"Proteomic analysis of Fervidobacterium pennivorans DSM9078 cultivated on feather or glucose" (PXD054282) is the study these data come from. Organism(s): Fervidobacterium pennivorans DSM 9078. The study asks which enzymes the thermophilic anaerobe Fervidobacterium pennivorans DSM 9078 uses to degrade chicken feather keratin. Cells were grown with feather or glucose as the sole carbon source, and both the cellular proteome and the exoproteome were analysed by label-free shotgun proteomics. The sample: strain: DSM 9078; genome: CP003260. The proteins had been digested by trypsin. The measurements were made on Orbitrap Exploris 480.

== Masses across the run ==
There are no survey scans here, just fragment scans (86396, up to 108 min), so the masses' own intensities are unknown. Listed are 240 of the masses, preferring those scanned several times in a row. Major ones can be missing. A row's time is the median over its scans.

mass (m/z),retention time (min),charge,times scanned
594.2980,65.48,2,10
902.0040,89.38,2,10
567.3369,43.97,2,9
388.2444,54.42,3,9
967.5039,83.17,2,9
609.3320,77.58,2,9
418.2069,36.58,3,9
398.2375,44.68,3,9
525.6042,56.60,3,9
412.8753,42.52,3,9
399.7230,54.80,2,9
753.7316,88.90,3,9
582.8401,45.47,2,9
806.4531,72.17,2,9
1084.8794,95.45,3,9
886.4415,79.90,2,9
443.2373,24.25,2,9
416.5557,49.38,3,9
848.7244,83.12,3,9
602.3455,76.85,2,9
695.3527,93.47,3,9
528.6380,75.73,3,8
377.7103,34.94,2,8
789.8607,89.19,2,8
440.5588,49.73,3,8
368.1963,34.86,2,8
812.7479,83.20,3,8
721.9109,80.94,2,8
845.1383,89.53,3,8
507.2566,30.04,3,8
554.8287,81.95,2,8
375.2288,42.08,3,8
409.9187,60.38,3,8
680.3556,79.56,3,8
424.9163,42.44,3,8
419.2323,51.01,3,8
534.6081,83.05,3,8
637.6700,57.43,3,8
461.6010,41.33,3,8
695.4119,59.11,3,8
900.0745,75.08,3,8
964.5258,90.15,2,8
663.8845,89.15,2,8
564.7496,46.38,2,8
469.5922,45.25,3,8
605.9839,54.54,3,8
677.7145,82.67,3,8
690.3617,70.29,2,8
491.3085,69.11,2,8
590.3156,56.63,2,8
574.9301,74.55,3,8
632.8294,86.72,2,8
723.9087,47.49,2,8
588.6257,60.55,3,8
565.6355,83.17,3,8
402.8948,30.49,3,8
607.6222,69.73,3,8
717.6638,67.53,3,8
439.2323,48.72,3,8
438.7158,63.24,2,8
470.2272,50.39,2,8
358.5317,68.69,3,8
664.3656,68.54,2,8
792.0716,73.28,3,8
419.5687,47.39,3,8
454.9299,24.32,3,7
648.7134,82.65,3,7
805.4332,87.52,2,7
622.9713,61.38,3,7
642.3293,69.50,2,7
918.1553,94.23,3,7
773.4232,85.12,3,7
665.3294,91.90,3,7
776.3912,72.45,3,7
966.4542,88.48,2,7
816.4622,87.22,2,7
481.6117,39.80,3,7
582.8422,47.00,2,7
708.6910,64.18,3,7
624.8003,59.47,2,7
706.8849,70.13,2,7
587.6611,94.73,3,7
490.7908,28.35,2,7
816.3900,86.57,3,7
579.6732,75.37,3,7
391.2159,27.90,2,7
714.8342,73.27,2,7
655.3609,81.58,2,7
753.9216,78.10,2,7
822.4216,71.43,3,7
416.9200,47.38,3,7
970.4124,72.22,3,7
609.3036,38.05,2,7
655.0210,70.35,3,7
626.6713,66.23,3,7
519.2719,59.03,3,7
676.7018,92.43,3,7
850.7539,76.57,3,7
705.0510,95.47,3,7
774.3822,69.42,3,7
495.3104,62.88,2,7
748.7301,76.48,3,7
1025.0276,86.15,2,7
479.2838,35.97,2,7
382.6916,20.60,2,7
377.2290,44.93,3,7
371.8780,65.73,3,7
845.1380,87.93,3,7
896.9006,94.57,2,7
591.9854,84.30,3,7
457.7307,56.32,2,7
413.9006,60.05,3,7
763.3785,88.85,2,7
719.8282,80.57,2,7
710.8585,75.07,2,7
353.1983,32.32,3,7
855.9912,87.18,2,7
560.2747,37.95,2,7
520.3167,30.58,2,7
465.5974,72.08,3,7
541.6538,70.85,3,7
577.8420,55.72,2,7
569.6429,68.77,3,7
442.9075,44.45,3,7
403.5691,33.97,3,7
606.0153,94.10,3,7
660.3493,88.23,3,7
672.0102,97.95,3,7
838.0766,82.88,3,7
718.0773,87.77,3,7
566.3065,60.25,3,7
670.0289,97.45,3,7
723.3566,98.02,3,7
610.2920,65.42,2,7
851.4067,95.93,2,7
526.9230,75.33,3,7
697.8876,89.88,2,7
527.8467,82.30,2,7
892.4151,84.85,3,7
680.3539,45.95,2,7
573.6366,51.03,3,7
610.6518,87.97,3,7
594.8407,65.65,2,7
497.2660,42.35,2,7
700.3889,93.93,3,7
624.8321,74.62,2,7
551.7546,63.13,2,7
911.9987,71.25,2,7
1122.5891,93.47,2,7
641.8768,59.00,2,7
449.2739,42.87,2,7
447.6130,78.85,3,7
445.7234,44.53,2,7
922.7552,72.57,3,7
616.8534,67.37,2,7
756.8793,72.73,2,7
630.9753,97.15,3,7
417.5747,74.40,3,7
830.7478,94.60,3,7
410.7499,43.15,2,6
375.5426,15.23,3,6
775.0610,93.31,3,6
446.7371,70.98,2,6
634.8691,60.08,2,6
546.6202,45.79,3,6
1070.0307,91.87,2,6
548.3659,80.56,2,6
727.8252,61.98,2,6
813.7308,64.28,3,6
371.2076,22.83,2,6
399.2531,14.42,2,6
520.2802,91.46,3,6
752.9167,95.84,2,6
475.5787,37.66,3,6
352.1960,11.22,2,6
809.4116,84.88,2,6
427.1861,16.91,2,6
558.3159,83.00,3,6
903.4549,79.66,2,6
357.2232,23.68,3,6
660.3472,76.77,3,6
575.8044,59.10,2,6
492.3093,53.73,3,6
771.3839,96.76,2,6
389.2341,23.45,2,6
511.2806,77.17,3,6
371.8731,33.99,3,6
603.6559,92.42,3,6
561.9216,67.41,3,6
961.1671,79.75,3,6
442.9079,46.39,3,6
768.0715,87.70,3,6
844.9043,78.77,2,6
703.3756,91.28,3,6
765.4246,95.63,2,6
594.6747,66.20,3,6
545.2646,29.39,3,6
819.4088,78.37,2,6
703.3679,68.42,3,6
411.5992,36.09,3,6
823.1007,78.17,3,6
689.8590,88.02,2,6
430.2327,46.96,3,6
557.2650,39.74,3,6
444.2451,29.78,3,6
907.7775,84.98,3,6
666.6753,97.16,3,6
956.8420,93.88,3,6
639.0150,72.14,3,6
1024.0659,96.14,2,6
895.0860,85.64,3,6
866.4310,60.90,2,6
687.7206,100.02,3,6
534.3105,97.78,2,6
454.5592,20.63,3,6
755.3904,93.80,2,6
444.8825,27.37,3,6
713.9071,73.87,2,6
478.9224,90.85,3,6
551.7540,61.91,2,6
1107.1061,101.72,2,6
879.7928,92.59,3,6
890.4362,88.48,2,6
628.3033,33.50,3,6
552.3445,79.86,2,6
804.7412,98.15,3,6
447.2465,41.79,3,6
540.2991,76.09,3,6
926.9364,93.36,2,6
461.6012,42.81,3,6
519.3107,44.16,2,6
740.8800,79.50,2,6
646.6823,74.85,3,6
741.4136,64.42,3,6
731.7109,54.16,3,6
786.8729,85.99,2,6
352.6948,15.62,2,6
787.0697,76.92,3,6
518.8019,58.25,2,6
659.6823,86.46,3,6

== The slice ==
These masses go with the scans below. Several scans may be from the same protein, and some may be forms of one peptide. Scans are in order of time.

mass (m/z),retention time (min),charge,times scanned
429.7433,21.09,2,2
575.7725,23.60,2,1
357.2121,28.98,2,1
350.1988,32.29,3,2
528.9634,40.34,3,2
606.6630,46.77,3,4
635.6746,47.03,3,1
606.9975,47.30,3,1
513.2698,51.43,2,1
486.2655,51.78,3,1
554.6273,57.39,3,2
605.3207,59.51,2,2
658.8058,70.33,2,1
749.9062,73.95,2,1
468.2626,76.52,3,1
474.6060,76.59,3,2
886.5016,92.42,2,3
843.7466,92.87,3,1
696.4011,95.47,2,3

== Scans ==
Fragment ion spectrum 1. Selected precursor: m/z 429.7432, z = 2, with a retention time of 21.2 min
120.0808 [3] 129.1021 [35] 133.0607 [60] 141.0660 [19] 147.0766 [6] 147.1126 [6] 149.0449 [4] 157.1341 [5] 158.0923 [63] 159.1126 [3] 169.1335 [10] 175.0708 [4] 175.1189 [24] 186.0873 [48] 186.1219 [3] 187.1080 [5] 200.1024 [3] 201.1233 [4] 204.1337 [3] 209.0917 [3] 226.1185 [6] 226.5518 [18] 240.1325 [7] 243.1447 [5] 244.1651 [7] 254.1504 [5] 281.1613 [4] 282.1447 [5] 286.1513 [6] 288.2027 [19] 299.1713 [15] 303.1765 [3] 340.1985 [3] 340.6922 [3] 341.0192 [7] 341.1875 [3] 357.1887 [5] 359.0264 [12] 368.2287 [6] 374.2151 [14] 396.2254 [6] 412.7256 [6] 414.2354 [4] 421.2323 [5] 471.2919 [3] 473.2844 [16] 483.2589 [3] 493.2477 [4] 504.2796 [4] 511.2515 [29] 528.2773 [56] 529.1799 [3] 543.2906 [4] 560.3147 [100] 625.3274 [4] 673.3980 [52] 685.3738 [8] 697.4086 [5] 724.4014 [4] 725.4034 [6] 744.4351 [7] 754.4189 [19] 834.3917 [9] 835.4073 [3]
Fragment annotation:
y5 560.3147
a2 158.0923
y6 673.3980
b2 186.0873
y1 175.1189
y4 473.2844
b3 299.1713
y3 374.2151
y7 744.4351
y2-NH3 286.1513
y3-NH3 357.1887
b3-NH3 282.1447
internal-SV 187.1080
parent-NH3++ 421.2323
internal-IS 201.1233
y5-NH3 543.2906
b3-H2O 281.1613
y2 303.1765
internal-SV-CO 159.1126
internal-AQ 200.1024
Leading candidate: NAISVAQR
Confidence: 99%

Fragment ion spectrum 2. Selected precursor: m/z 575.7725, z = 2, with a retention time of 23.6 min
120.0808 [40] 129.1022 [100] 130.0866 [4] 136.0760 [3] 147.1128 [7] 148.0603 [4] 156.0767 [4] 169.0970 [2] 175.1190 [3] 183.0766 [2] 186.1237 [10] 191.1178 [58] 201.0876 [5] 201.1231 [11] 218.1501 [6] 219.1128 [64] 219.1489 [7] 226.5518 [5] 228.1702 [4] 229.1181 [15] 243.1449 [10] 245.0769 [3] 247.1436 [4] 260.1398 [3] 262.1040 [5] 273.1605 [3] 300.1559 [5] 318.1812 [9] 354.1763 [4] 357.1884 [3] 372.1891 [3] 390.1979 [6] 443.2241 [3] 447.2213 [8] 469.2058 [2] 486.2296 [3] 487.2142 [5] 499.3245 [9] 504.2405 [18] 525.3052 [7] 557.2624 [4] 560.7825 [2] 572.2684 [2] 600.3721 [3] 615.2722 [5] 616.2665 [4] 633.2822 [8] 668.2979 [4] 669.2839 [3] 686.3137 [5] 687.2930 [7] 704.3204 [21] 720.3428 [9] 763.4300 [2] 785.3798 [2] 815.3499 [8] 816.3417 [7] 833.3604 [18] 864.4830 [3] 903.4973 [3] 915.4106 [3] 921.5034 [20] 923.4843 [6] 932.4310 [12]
Fragment annotation:
b2 219.1128
a2 191.1178
imm(F) 120.0808
b7 704.3204
y8 833.3604
y5 504.2405
internal-VE 229.1181
y9 932.4310
internal-VE-CO 201.1231
internal-KN 243.1449
internal-GK 186.1237
b3 318.1812
b4 447.2213
y6 633.2822
y8-H2O 815.3499
y8-NH3 816.3417
y7-NH3 687.2930
internal-FV-CO 219.1489
y3 390.1979
y5-NH3 487.2142
y6-H2O 615.2722
internal-VEA 300.1559
internal-EA 201.0876
y2 262.1040
b7-H2O 686.3137
y1 148.0603
internal-FV 247.1436
y5-H2O 486.2296
y3-H2O 372.1891
y9-NH3 915.4106
internal-GGKN 357.1884
y2-NH3 245.0769
internal-EA-H2O 183.0766
Leading candidate: AFVEAEGGKNE
Confidence: 99%

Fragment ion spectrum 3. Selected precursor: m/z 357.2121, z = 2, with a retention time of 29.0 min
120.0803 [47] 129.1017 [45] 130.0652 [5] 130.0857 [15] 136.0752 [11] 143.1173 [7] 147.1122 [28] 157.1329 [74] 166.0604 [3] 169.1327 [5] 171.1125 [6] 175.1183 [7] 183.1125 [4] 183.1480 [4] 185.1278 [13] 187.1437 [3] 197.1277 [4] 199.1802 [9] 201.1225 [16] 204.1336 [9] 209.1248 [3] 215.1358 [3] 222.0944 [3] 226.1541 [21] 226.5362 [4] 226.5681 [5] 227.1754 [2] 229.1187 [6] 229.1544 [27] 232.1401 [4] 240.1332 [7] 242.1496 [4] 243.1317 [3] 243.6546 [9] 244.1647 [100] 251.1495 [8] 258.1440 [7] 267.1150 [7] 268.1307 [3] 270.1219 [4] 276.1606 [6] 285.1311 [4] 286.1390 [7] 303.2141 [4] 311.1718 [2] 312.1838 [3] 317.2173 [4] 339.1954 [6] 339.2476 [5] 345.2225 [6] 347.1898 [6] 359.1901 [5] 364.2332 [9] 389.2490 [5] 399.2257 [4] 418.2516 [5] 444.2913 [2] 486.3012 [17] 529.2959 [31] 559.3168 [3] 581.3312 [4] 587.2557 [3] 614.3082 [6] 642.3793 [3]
Fragment annotation:
y2 244.1647
a2 157.1329
y1-H2O 129.1017
y5 529.2959
y1 147.1122
y2-H2O 226.1541
y1-NH3 130.0857
b2 185.1278
internal-GID 286.1390
y3 359.1901
b3 242.1496
y6 642.3793
Leading candidate: ALGIDPK
Confidence: 99%

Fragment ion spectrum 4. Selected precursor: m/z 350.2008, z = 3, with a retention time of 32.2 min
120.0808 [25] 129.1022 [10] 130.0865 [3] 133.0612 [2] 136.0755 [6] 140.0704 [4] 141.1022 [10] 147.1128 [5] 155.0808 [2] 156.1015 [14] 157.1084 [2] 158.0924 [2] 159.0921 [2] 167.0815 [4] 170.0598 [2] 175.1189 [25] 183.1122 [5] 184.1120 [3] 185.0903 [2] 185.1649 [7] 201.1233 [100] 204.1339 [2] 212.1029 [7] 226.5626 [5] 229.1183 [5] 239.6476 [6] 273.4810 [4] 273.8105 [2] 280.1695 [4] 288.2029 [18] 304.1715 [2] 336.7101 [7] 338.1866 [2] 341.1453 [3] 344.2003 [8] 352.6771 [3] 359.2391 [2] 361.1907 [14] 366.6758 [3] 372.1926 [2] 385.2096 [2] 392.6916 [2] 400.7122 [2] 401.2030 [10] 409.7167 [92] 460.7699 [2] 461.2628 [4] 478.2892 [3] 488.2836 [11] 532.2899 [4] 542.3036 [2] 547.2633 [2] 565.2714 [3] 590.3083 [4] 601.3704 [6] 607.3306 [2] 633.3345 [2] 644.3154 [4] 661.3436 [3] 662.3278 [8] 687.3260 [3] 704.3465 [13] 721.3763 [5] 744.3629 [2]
Fragment annotation:
imm(F) 120.0808
y1 175.1189
y2 288.2029
parent-H2O+++ 344.2003
y5++ 336.7101
b2-H2O 212.1029
y4++ 280.1695
y1-H2O 157.1084
y1-NH3 158.0924
y7++ 460.7699
b6-H2O++ 372.1926
b6-NH3 744.3629
y4-NH3 542.3036
Leading candidate: QTFIRDIR
Confidence: 90%

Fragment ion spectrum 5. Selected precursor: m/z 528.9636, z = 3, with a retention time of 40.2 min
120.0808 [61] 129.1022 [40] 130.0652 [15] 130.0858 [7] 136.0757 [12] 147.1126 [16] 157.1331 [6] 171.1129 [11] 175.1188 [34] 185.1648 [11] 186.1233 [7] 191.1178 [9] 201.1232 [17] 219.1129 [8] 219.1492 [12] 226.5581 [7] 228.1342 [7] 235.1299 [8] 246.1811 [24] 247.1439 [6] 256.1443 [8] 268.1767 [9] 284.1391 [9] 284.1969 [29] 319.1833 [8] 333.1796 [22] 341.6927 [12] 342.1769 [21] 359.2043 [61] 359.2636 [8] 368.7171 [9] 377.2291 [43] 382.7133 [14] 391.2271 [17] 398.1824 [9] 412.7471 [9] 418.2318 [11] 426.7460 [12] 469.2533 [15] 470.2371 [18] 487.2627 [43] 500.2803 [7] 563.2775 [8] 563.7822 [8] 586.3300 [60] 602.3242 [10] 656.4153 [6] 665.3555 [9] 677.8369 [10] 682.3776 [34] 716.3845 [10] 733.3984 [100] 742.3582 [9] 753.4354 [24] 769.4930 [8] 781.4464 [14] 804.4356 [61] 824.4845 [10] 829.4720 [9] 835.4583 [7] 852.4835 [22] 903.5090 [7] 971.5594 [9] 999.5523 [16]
Fragment annotation:
y6 733.3984
imm(F) 120.0808
y7 804.4356
y3 359.2043
y5 586.3300
y4 487.2627
y1 175.1188
b5 682.3776
b7 852.4835
b5-NH3++ 333.1796
y3-NH3 342.1769
y4-NH3 470.2371
b6++ 391.2271
b8 999.5523
y4-H2O 469.2533
b6 781.4464
b6-NH3++ 382.7133
internal-FV-CO 219.1492
b7++ 426.7460
b5++ 341.6927
b7-NH3++ 418.2318
internal-VA 171.1129
a7 824.4845
internal-PW 284.1391
internal-PWN 398.1824
internal-AF-CO 191.1178
b5-NH3 665.3555
a8 971.5594
b2-NH3 268.1767
internal-PW-CO 256.1443
internal-AF 219.1129
y4-H2O++ 235.1299
internal-VQ 228.1342
y8 903.5090
b7-NH3 835.4583
b8++ 500.2803
internal-FV 247.1439
Leading candidate: KRPWNVAFVQPSR
Confidence: 99%

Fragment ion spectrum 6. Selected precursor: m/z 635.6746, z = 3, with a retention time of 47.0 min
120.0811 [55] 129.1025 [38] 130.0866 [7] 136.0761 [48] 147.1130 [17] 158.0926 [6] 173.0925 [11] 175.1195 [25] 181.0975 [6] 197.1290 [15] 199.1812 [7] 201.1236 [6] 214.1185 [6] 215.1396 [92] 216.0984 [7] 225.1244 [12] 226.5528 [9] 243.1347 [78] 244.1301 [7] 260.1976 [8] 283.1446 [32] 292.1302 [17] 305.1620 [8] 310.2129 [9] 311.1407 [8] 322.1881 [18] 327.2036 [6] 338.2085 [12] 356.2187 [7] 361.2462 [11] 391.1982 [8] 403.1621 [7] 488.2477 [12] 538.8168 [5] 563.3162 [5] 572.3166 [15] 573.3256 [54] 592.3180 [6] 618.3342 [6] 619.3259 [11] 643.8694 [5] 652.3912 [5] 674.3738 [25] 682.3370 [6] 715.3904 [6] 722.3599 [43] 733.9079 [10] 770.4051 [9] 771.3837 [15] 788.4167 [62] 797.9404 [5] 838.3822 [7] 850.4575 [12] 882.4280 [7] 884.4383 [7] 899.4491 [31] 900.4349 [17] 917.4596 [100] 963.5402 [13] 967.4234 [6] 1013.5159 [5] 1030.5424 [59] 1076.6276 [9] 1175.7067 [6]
Fragment annotation:
imm(F) 120.0811
imm(Y) 136.0761
y6 722.3599
a2 283.1446
y8 963.5402
y4 488.2477
y7 850.4575
y12++ 733.9079
y9 1076.6276
y3 391.1982
b2 311.1407
y10 1175.7067
y13++ 797.9404
y9++ 538.8168
y11-NH3++ 643.8694
Leading candidate: FYQYQVILKPHPERS
Confidence: 90%

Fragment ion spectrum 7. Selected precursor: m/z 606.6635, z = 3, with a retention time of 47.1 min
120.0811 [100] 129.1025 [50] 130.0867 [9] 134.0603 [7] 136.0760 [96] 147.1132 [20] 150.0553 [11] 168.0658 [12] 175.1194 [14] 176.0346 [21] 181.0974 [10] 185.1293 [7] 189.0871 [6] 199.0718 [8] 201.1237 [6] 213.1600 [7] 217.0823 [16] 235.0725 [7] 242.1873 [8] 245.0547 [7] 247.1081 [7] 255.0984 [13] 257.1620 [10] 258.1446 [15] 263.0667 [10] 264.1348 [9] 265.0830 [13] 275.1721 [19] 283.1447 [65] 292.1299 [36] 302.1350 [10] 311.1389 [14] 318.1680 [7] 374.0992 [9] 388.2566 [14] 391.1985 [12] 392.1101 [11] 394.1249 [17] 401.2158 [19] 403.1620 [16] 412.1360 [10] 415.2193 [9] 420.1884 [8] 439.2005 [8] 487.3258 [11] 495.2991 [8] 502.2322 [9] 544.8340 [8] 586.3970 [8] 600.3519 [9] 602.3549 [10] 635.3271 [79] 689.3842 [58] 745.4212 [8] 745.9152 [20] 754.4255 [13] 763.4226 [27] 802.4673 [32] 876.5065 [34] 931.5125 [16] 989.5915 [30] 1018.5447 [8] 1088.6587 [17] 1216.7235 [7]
Compared with scan 6, this peptide measures about 87.03 Da lighter. Recurring here: that scan's b2. Shifted by that mass: that scan's y4 to 401.2158 (y3 here), y6 to 635.3271 (y5 here), y7 to 763.4226 (y6 here), y8 to 876.5065 (y7 here), y9 to 989.5915 (y8 here).
Fragment annotation:
imm(F) 120.0811
imm(Y) 136.0760
y5 635.3271
a2 283.1447
internal-YQ 292.1299
y7 876.5065
y8 989.5915
y6 763.4226
y12-NH3++ 745.9152
y3 401.2158
y9 1088.6587
y1 175.1194
b2 311.1389
y12++ 754.4255
internal-YQV 391.1985
internal-YQ-CO 264.1348
y10-NH3++ 600.3519
y8++ 495.2991
y9++ 544.8340
internal-LK 242.1873
internal-QYQ 420.1884
b3 439.2005
y10 1216.7235
internal-VI 213.1600
y5++ 318.1680
Leading candidate: FYQYQVILKPHPER
Confidence: 99%

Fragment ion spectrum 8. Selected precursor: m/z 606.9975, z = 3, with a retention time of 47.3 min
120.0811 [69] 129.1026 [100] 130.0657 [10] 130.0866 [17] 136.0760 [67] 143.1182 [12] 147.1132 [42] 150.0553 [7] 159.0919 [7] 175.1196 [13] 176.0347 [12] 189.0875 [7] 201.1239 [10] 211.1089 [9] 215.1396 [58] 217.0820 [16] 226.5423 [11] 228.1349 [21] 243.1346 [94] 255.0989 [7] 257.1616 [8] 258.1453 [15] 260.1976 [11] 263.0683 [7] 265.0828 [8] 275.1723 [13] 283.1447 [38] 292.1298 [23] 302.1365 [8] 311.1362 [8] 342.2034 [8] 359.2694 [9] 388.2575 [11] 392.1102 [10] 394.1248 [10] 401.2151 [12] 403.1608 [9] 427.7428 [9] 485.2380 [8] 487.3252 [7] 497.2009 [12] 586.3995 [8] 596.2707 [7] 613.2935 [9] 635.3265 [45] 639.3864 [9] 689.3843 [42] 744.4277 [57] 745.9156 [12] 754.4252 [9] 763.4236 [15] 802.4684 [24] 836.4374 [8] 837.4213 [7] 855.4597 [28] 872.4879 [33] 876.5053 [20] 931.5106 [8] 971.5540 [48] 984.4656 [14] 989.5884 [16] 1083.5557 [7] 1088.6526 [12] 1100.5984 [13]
Fragment annotation:
imm(F) 120.0811
imm(Y) 136.0760
y5 635.3265
a2 283.1447
y7 876.5053
y8 989.5884
y6 763.4236
y1 175.1196
y3 401.2151
y9 1088.6526
y12-NH3++ 745.9156
y12++ 754.4252
b2 311.1362
Leading candidate: FYQYQVILKPHPER picked at isotope +1
Confidence: 99%

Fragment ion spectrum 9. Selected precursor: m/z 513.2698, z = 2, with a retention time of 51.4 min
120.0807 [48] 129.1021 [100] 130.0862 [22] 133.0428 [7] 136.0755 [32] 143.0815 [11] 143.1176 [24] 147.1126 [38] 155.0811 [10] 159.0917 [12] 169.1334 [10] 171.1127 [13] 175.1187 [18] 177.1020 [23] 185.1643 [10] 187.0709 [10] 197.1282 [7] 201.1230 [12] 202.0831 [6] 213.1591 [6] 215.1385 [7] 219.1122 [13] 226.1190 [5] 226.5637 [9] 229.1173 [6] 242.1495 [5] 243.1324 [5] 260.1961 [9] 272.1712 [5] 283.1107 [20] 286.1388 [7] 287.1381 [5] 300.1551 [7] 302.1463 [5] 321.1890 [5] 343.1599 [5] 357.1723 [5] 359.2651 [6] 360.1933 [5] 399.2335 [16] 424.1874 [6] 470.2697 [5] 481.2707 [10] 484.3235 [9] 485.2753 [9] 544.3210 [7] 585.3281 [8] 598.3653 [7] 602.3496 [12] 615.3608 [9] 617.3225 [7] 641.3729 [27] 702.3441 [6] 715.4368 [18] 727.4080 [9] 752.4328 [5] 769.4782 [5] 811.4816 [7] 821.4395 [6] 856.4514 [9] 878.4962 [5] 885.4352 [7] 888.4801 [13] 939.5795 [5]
Fragment annotation:
y1-H2O 129.1021
y1 147.1126
imm(Y) 136.0755
y1-NH3 130.0862
a2 283.1107
y6 715.4368
y5 602.3496
parent-CH4SO++ 481.2707
y2 260.1961
y5-NH3 585.3281
b6-CH4SO 702.3441
y3 359.2651
b3 424.1874
internal-QDV 343.1599
b3-CH4SO 360.1933
y7 878.4962
Leading candidate: M[+15.9949]YLQDVIK
Confidence: 99%
Probably co-isolated: GLEEIVNPR [z=2] - b2 171.1127, y1 175.1187, y2 272.1712, b3 300.1551, y5 598.3653, y6 727.4080, y7 856.4514

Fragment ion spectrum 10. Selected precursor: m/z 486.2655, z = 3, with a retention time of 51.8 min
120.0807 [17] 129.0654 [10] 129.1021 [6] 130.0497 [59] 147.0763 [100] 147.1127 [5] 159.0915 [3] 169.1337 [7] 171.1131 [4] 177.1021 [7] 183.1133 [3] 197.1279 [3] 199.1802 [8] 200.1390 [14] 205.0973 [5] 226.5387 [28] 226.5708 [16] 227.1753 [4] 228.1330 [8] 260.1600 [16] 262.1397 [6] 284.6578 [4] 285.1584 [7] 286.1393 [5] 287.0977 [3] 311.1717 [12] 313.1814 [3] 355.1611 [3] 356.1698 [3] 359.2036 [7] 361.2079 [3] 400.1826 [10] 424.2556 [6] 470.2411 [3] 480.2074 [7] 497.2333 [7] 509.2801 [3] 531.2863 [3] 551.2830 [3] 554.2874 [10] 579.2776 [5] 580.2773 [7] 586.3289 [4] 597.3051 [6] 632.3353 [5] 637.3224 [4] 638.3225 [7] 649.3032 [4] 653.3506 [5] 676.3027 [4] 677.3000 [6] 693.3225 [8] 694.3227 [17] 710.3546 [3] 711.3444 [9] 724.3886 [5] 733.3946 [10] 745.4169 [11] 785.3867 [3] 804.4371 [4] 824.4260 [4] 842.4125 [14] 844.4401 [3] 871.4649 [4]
Compared with scan 5, the neutral mass is about 128.09 Da lighter. Shared peaks include scan 5's y3, y5, y6 and y7. Moved by the same mass: that scan's b5 to 554.2874 (b4 here), b6 to 653.3506 (b5 here), b7 to 724.3886 (b6 here), b8 to 871.4649 (b7 here).
Fragment annotation:
imm(F) 120.0807
y6 733.3946
b4 554.2874
y5-NH3++ 285.1584
y3 359.2036
b6 724.3886
b5 653.3506
b7 871.4649
y7 804.4371
y5 586.3289
y9++ 509.2801
imm(W) 159.0915
y4-NH3 470.2411
Leading candidate: RPWNVAFVQPSR
Confidence: 90%

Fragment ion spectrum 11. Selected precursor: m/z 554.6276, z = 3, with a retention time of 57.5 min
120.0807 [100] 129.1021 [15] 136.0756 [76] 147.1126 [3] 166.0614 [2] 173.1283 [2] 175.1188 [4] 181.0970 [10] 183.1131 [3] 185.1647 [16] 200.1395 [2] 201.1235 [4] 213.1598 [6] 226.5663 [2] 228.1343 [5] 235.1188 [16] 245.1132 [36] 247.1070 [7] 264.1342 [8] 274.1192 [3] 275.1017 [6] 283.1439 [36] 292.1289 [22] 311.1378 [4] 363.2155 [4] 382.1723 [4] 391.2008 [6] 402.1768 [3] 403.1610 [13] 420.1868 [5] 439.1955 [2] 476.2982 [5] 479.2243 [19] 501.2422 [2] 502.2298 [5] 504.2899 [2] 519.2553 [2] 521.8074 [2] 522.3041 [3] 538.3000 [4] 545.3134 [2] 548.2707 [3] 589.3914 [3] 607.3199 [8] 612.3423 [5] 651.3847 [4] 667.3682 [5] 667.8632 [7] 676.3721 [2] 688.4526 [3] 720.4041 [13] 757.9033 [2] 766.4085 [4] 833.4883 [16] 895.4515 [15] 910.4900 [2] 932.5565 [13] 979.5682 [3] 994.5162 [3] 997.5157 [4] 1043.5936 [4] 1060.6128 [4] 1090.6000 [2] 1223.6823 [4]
Relative to scan 7, this peptide measures about 156.11 Da lighter. The peaks in common include that scan's b2 and b3. Moved by the same mass: scan 7's y3 to 245.1132 (y2 here), y5 to 479.2243 (y4 here), y6 to 607.3199 (y5 here), y7 to 720.4041 (y6 here), y8 to 833.4883 (y7 here).
Fragment annotation:
imm(F) 120.0807
imm(Y) 136.0756
a2 283.1439
y2 245.1132
internal-YQ 292.1289
y4 479.2243
internal-PH 235.1188
internal-VI-CO 185.1647
y7 833.4883
y6 720.4041
y8 932.5565
y5 607.3199
internal-YQ-CO 264.1342
y11-NH3++ 667.8632
internal-VI 213.1598
internal-YQV 391.2008
y11-H2O++ 667.3682
y10++ 612.3423
internal-LKPH 476.2982
internal-QYQ 420.1868
internal-QV 228.1343
y9 1060.6128
b2 311.1378
y3 382.1723
internal-KPH 363.2155
y9-NH3 1043.5936
y10 1223.6823
y11++ 676.3721
b3 439.1955
internal-QV-CO 200.1395
internal-QYQV 519.2553
y9-H2O++ 521.8074
Leading candidate: FYQYQVILKPHPE
Confidence: 99%

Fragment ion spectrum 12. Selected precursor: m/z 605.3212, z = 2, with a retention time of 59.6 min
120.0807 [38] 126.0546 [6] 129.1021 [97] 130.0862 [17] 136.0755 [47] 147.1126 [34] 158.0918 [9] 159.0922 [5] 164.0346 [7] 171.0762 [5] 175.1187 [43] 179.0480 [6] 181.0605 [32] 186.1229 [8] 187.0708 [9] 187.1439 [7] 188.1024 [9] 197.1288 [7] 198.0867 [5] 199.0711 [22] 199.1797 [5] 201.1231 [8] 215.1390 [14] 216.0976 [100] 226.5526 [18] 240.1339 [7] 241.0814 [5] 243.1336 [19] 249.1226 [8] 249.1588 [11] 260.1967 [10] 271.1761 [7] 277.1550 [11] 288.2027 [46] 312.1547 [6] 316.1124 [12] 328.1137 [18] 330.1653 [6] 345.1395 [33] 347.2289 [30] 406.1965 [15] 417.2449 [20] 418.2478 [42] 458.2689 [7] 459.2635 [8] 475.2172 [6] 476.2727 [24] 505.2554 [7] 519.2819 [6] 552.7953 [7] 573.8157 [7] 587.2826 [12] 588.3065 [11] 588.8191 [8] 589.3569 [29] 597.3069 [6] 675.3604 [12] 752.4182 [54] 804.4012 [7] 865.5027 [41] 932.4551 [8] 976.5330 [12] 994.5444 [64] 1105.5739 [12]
Fragment annotation:
b2 216.0976
y1-H2O 129.1021
y8 994.5444
y6 752.4182
imm(Y) 136.0755
y7 865.5027
y1 147.1126
b3 345.1395
y3 347.2289
y5 589.3569
y4 476.2727
b2-NH3 199.0711
internal-EL 243.1336
b3-NH3 328.1137
y1-NH3 130.0862
internal-ELY 406.1965
internal-EL-CO 215.1390
y8-H2O 976.5330
y9-NH3 1105.5739
internal-LY 277.1550
internal-LY-CO 249.1588
y2 260.1967
a2 188.1024
internal-SL 201.1231
y9-H2O++ 552.7953
internal-ELYL 519.2819
internal-LES-H2O 312.1547
internal-LES 330.1653
b2-H2O 198.0867
Leading candidate: SQELYLESLK
Confidence: 99%

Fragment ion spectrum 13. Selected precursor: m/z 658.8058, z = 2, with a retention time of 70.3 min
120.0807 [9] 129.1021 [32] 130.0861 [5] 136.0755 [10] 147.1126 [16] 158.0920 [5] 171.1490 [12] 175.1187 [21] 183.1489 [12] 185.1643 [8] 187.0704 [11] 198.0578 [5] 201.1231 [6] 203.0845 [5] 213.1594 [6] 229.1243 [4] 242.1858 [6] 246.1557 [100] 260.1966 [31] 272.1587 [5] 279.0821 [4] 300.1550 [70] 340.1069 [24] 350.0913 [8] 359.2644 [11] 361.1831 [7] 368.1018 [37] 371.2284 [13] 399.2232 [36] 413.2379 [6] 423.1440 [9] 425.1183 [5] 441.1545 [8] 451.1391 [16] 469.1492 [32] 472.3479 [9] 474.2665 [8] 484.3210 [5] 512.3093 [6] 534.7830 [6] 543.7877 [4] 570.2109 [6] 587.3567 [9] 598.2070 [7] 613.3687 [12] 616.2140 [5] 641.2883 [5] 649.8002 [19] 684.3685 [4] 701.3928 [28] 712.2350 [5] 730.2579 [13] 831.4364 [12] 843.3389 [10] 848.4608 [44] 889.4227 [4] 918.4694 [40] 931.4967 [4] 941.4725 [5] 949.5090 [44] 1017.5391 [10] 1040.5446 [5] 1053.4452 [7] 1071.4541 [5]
Fragment annotation:
y2 246.1557
internal-LDA 300.1550
y8 949.5090
y7 848.4608
b3 368.1018
b4 469.1492
y6 701.3928
a3 340.1069
y1 175.1187
parent-H2O++ 649.8002
b4-H2O 451.1391
b6 730.2579
y7-NH3 831.4364
internal-DA 187.0704
b7 843.3389
imm(F) 120.0807
a4 441.1545
y4 474.2665
b3-H2O 350.0913
y3 361.1831
b9-H2O 1053.4452
b5-H2O 598.2070
internal-LLDA 413.2379
y9-H2O++ 534.7830
b9 1071.4541
y1-NH3 158.0920
b5 616.2140
y9++ 543.7877
y6-NH3 684.3685
y8-H2O 931.4967
Leading candidate: C[+39.9949]SHTFNLLDAR
Confidence: 75%

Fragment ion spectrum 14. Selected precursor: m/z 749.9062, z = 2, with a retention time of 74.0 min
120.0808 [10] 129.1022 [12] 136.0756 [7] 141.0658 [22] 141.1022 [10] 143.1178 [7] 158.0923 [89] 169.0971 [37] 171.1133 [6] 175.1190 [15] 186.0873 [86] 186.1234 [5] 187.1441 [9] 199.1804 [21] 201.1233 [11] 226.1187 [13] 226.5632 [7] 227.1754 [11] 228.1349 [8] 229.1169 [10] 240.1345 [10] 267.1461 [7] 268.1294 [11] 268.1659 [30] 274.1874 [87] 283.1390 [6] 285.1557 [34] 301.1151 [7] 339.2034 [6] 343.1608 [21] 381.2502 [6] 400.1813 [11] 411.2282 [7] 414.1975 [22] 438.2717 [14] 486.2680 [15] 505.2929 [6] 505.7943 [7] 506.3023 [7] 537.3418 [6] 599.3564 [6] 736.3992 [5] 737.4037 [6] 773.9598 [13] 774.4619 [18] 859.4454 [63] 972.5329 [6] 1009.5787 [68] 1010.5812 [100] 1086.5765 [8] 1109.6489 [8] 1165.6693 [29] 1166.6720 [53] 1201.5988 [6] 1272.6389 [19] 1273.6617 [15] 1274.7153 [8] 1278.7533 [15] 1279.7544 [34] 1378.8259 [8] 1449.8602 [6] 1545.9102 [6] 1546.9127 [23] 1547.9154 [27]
Fragment annotation:
y1-NH3 158.0923
y7 859.4454
a2 199.1804
y11 1272.6389
y1 175.1190
b2 227.1754
y9 1086.5765
y8 972.5329
y10 1201.5988
Leading candidate: IIADNLPSIC[+57.0215]NLR
Confidence: 99%
Probably co-isolated: NAVDLNAPAVIGVPANKLPDVR [z=3] - b2 186.0873, y2 274.1874, b3 285.1557, b4 400.1813, y4 486.2680, y9 1009.5787, y11 1165.6693, y12 1278.7533, y15 1545.9102

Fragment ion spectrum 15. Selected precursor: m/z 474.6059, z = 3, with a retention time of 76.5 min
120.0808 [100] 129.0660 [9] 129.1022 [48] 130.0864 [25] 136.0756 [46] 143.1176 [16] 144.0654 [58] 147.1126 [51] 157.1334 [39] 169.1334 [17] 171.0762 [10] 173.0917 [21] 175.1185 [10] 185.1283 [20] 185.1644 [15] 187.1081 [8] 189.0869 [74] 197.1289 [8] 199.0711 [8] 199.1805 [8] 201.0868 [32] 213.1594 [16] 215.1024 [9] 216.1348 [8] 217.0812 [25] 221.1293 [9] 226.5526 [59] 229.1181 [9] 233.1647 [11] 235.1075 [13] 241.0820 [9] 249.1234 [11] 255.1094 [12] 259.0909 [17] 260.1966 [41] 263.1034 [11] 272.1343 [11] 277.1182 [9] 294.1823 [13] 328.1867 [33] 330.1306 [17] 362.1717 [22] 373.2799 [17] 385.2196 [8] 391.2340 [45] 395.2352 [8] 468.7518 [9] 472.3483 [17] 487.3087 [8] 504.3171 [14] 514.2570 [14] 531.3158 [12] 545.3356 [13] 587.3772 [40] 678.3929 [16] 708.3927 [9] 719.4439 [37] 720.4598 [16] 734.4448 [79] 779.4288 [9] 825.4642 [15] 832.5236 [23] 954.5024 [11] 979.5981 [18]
Fragment annotation:
imm(F) 120.0808
y1 147.1126
y1-H2O 129.1022
y3 391.2340
a2 157.1334
y6 719.4439
y1-NH3 130.0864
y7 832.5236
b2 185.1283
y8 979.5981
internal-AEE 330.1306
y4 504.3171
y2 294.1823
Leading candidate: LAEEFISKLPFK
Confidence: 99%

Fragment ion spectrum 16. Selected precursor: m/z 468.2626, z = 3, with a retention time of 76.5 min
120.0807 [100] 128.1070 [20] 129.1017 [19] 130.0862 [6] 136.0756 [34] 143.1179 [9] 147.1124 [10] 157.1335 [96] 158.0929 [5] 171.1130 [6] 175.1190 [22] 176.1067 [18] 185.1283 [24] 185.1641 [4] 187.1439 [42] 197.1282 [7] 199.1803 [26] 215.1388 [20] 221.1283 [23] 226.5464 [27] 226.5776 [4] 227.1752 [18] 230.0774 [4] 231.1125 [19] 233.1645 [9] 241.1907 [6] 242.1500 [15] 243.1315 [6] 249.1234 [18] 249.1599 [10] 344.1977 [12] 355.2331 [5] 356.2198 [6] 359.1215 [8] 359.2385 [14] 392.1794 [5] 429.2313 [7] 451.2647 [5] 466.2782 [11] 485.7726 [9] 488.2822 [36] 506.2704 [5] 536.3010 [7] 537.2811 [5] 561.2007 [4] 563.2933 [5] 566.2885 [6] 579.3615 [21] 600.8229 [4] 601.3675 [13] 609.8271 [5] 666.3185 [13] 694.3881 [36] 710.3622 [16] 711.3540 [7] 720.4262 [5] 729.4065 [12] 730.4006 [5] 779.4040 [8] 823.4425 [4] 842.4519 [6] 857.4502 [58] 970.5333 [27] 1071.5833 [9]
Fragment annotation:
imm(F) 120.0807
a2 157.1335
y6 857.4502
internal-TL-CO 187.1439
y5 694.3881
imm(Y) 136.0756
y7 970.5333
b2 185.1283
internal-FT-CO 221.1283
y4 579.3615
internal-TL 215.1388
internal-FT-H2O 231.1125
y1-H2O 129.1017
internal-FT 249.1234
y3 466.2782
y1 147.1124
y8 1071.5833
y7++ 485.7726
y8++ 536.3010
y6++ 429.2313
internal-TL-H2O 197.1282
y1-NH3 130.0862
y9++ 609.8271
internal-LYD 392.1794
y9-H2O++ 600.8229
Leading candidate: ALFTLYDIYRK
Confidence: 99%

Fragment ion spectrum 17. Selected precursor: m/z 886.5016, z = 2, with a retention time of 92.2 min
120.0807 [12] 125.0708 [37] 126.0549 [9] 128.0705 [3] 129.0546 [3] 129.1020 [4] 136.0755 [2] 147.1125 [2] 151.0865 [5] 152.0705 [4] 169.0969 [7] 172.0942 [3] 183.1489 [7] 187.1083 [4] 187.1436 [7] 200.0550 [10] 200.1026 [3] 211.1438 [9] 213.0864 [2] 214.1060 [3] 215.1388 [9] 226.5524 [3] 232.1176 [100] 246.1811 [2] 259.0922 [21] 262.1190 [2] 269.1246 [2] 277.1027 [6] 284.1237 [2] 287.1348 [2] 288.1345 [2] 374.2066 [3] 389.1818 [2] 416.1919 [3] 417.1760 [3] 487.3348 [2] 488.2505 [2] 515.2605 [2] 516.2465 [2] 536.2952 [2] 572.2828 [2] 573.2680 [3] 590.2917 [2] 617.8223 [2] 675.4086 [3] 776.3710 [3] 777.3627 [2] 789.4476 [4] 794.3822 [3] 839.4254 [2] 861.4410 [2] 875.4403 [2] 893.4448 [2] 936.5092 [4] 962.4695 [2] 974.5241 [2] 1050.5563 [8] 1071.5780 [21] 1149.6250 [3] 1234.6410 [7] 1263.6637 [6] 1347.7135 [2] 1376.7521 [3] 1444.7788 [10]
Fragment annotation:
y9 1071.5780
y12 1444.7788
b2 215.1388
a2 187.1436
y10 1234.6410
imm(Y) 136.0755
y10++ 617.8223
y7 861.4410
y9++ 536.2952
y8 974.5241
y11 1347.7135
Leading candidate: TILPIYPLTENLTQR
Confidence: 99%

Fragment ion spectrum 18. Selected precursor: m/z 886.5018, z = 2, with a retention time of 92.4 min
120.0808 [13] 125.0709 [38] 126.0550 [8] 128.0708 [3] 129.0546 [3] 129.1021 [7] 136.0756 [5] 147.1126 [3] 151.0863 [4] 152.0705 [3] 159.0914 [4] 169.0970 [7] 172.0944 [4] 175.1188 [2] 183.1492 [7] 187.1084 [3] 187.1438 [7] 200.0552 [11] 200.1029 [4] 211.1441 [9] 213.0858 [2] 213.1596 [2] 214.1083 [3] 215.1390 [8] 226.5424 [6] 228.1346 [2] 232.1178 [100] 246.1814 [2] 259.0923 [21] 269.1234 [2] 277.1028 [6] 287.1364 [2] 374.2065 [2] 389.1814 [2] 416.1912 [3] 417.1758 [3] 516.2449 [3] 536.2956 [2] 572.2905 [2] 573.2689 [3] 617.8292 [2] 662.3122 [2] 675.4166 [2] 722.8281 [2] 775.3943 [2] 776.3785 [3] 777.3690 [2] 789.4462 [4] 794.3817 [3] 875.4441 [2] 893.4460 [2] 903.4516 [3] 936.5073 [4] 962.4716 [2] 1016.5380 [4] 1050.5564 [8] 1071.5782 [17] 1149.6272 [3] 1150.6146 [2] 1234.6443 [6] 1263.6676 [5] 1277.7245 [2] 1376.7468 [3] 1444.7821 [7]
The same precursor as scan 17 and at about the same time. The peaks in common include scan 17's b2, y9, y9++, y10, y10++ and y12.
Fragment annotation:
y9 1071.5782
b2 215.1390
y12 1444.7821
a2 187.1438
y10 1234.6443
imm(Y) 136.0756
y1 175.1188
y10++ 617.8292
y9++ 536.2956
Leading candidate: TILPIYPLTENLTQR
Confidence: 90%

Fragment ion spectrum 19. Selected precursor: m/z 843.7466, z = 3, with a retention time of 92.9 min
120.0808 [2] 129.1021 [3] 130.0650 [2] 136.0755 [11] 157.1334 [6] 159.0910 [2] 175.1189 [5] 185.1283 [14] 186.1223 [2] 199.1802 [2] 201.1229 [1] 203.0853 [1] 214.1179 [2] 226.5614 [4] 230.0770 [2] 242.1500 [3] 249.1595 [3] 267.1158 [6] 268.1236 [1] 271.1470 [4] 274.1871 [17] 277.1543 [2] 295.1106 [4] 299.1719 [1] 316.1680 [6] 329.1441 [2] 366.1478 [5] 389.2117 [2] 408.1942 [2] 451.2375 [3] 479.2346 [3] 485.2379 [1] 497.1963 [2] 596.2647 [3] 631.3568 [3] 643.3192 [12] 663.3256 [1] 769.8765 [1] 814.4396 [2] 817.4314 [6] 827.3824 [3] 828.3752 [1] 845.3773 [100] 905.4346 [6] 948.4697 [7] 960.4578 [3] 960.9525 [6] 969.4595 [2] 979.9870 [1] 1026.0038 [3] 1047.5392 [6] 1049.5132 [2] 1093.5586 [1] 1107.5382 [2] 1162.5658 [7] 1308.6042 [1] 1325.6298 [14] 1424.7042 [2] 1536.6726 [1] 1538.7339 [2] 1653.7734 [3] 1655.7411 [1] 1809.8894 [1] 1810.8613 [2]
Fragment annotation:
y2 274.1871
y10 1325.6298
b2 185.1283
imm(Y) 136.0755
y7 948.4697
y9 1162.5658
y6 817.4314
b3 316.1680
y16-NH3++ 960.9525
internal-MY-CO 267.1158
a2 157.1334
y8 1047.5392
y15++ 905.4346
y1 175.1189
internal-AMY 366.1478
internal-MY 295.1106
y13++ 827.3824
b4 479.2346
internal-YL-CO 249.1595
a4 451.2375
y13 1653.7734
internal-LQ 242.1500
y17++ 1026.0038
y5 631.3568
y16-H2O++ 960.4578
y16++ 969.4595
internal-YL 277.1543
y12 1538.7339
internal-NV 214.1179
y11 1424.7042
y3 389.2117
imm(W) 159.0910
y18++ 1107.5382
internal-DN 230.0770
internal-MYL 408.1942
internal-VDN 329.1441
internal-NV-CO 186.1223
y12++ 769.8765
internal-AM 203.0853
y10++ 663.3256
internal-LQG 299.1719
y10-NH3 1308.6042
Leading candidate: IAMYLQGVDNVYDVMWNKDVR
Confidence: 99%

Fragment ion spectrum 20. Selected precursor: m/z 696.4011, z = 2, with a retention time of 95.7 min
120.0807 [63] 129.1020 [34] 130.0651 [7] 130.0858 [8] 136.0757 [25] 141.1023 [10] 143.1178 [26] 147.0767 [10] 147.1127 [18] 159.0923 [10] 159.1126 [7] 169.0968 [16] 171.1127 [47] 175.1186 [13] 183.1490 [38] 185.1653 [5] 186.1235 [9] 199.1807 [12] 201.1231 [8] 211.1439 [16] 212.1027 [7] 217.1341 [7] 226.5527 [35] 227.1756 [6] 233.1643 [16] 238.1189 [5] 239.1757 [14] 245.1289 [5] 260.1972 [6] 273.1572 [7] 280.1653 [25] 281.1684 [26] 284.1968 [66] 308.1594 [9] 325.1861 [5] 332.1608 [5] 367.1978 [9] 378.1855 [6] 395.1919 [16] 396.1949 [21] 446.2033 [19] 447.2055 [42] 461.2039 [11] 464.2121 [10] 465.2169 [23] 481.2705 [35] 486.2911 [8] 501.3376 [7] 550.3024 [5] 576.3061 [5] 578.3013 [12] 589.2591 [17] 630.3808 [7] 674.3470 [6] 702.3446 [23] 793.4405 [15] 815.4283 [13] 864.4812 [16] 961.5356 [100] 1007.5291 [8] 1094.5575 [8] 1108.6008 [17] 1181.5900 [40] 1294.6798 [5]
Fragment annotation:
y8 961.5356
b3 284.1968
imm(F) 120.0807
b2 171.1127
y8++ 481.2705
y1-H2O 129.1020
a2 143.1178
imm(Y) 136.0757
internal-PAYEQL 702.3446
y1 147.1127
y9 1108.6008
internal-PAYEQ 589.2591
y7 864.4812
internal-PA 169.0968
y6 793.4405
internal-LL-CO 199.1807
internal-PAYE 461.2039
internal-PA-CO 141.1023
y1-NH3 130.0858
internal-FP-CO 217.1341
y5 630.3808
y4 501.3376
internal-LL 227.1756
y2 260.1972
internal-PAY 332.1608
internal-FP 245.1289
Leading candidate: GLLFPAYEQLLK
Confidence: 99%

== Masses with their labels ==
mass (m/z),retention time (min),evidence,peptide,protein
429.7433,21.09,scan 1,NAISVAQR,glyQ
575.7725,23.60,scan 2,AFVEAEGGKNE,glyQ
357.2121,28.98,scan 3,ALGIDPK,glyQ
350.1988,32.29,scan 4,QTFIRDIR,glyQ
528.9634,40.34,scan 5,KRPWNVAFVQPSR,glyQ
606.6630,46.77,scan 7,FYQYQVILKPHPER,glyQ
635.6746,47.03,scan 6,FYQYQVILKPHPERS,glyQ
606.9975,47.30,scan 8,FYQYQVILKPHPER picked at isotope +1,glyQ
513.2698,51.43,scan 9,M[+15.9949]YLQDVIK,glyQ
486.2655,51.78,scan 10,RPWNVAFVQPSR,glyQ
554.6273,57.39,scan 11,FYQYQVILKPHPE,glyQ
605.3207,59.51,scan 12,SQELYLESLK,glyQ
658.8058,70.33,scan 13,C[+39.9949]SHTFNLLDAR (uncertain),"glyQ, if the peptide is right"
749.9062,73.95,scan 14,IIADNLPSIC[+57.0215]NLR,ATP-dependent DNA helicase RecG (H9UCW4)
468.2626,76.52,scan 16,ALFTLYDIYRK,glyQ
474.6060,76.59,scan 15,LAEEFISKLPFK,ATP-dependent DNA helicase RecG (H9UCW4)
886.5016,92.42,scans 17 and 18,TILPIYPLTENLTQR,ATP-dependent DNA helicase RecG (H9UCW4)
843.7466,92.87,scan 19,IAMYLQGVDNVYDVMWNKDVR,glyQ
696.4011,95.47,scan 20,GLLFPAYEQLLK,glyQ

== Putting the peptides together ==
- Scans 1, 2, 3, 4, 5, 6, 7, 8, 9, 10, 11, 12, 16, 19 and 20: 14 peptides of Glycine--tRNA ligase alpha subunit (glyQ, H9UCQ6). These scans cover residues 1-8, 45-57, 74-104, 164-184, 208-218, 227-238, 250-265 and 274-284 of its 284 residues. Scan 13 may belong here too.
- Scans 14, 15, 17 and 18: 3 peptides of ATP-dependent DNA helicase RecG (Ferpe_1277, H9UCW4). These scans cover residues 241-255, 260-272 and 344-355 of its 778 residues.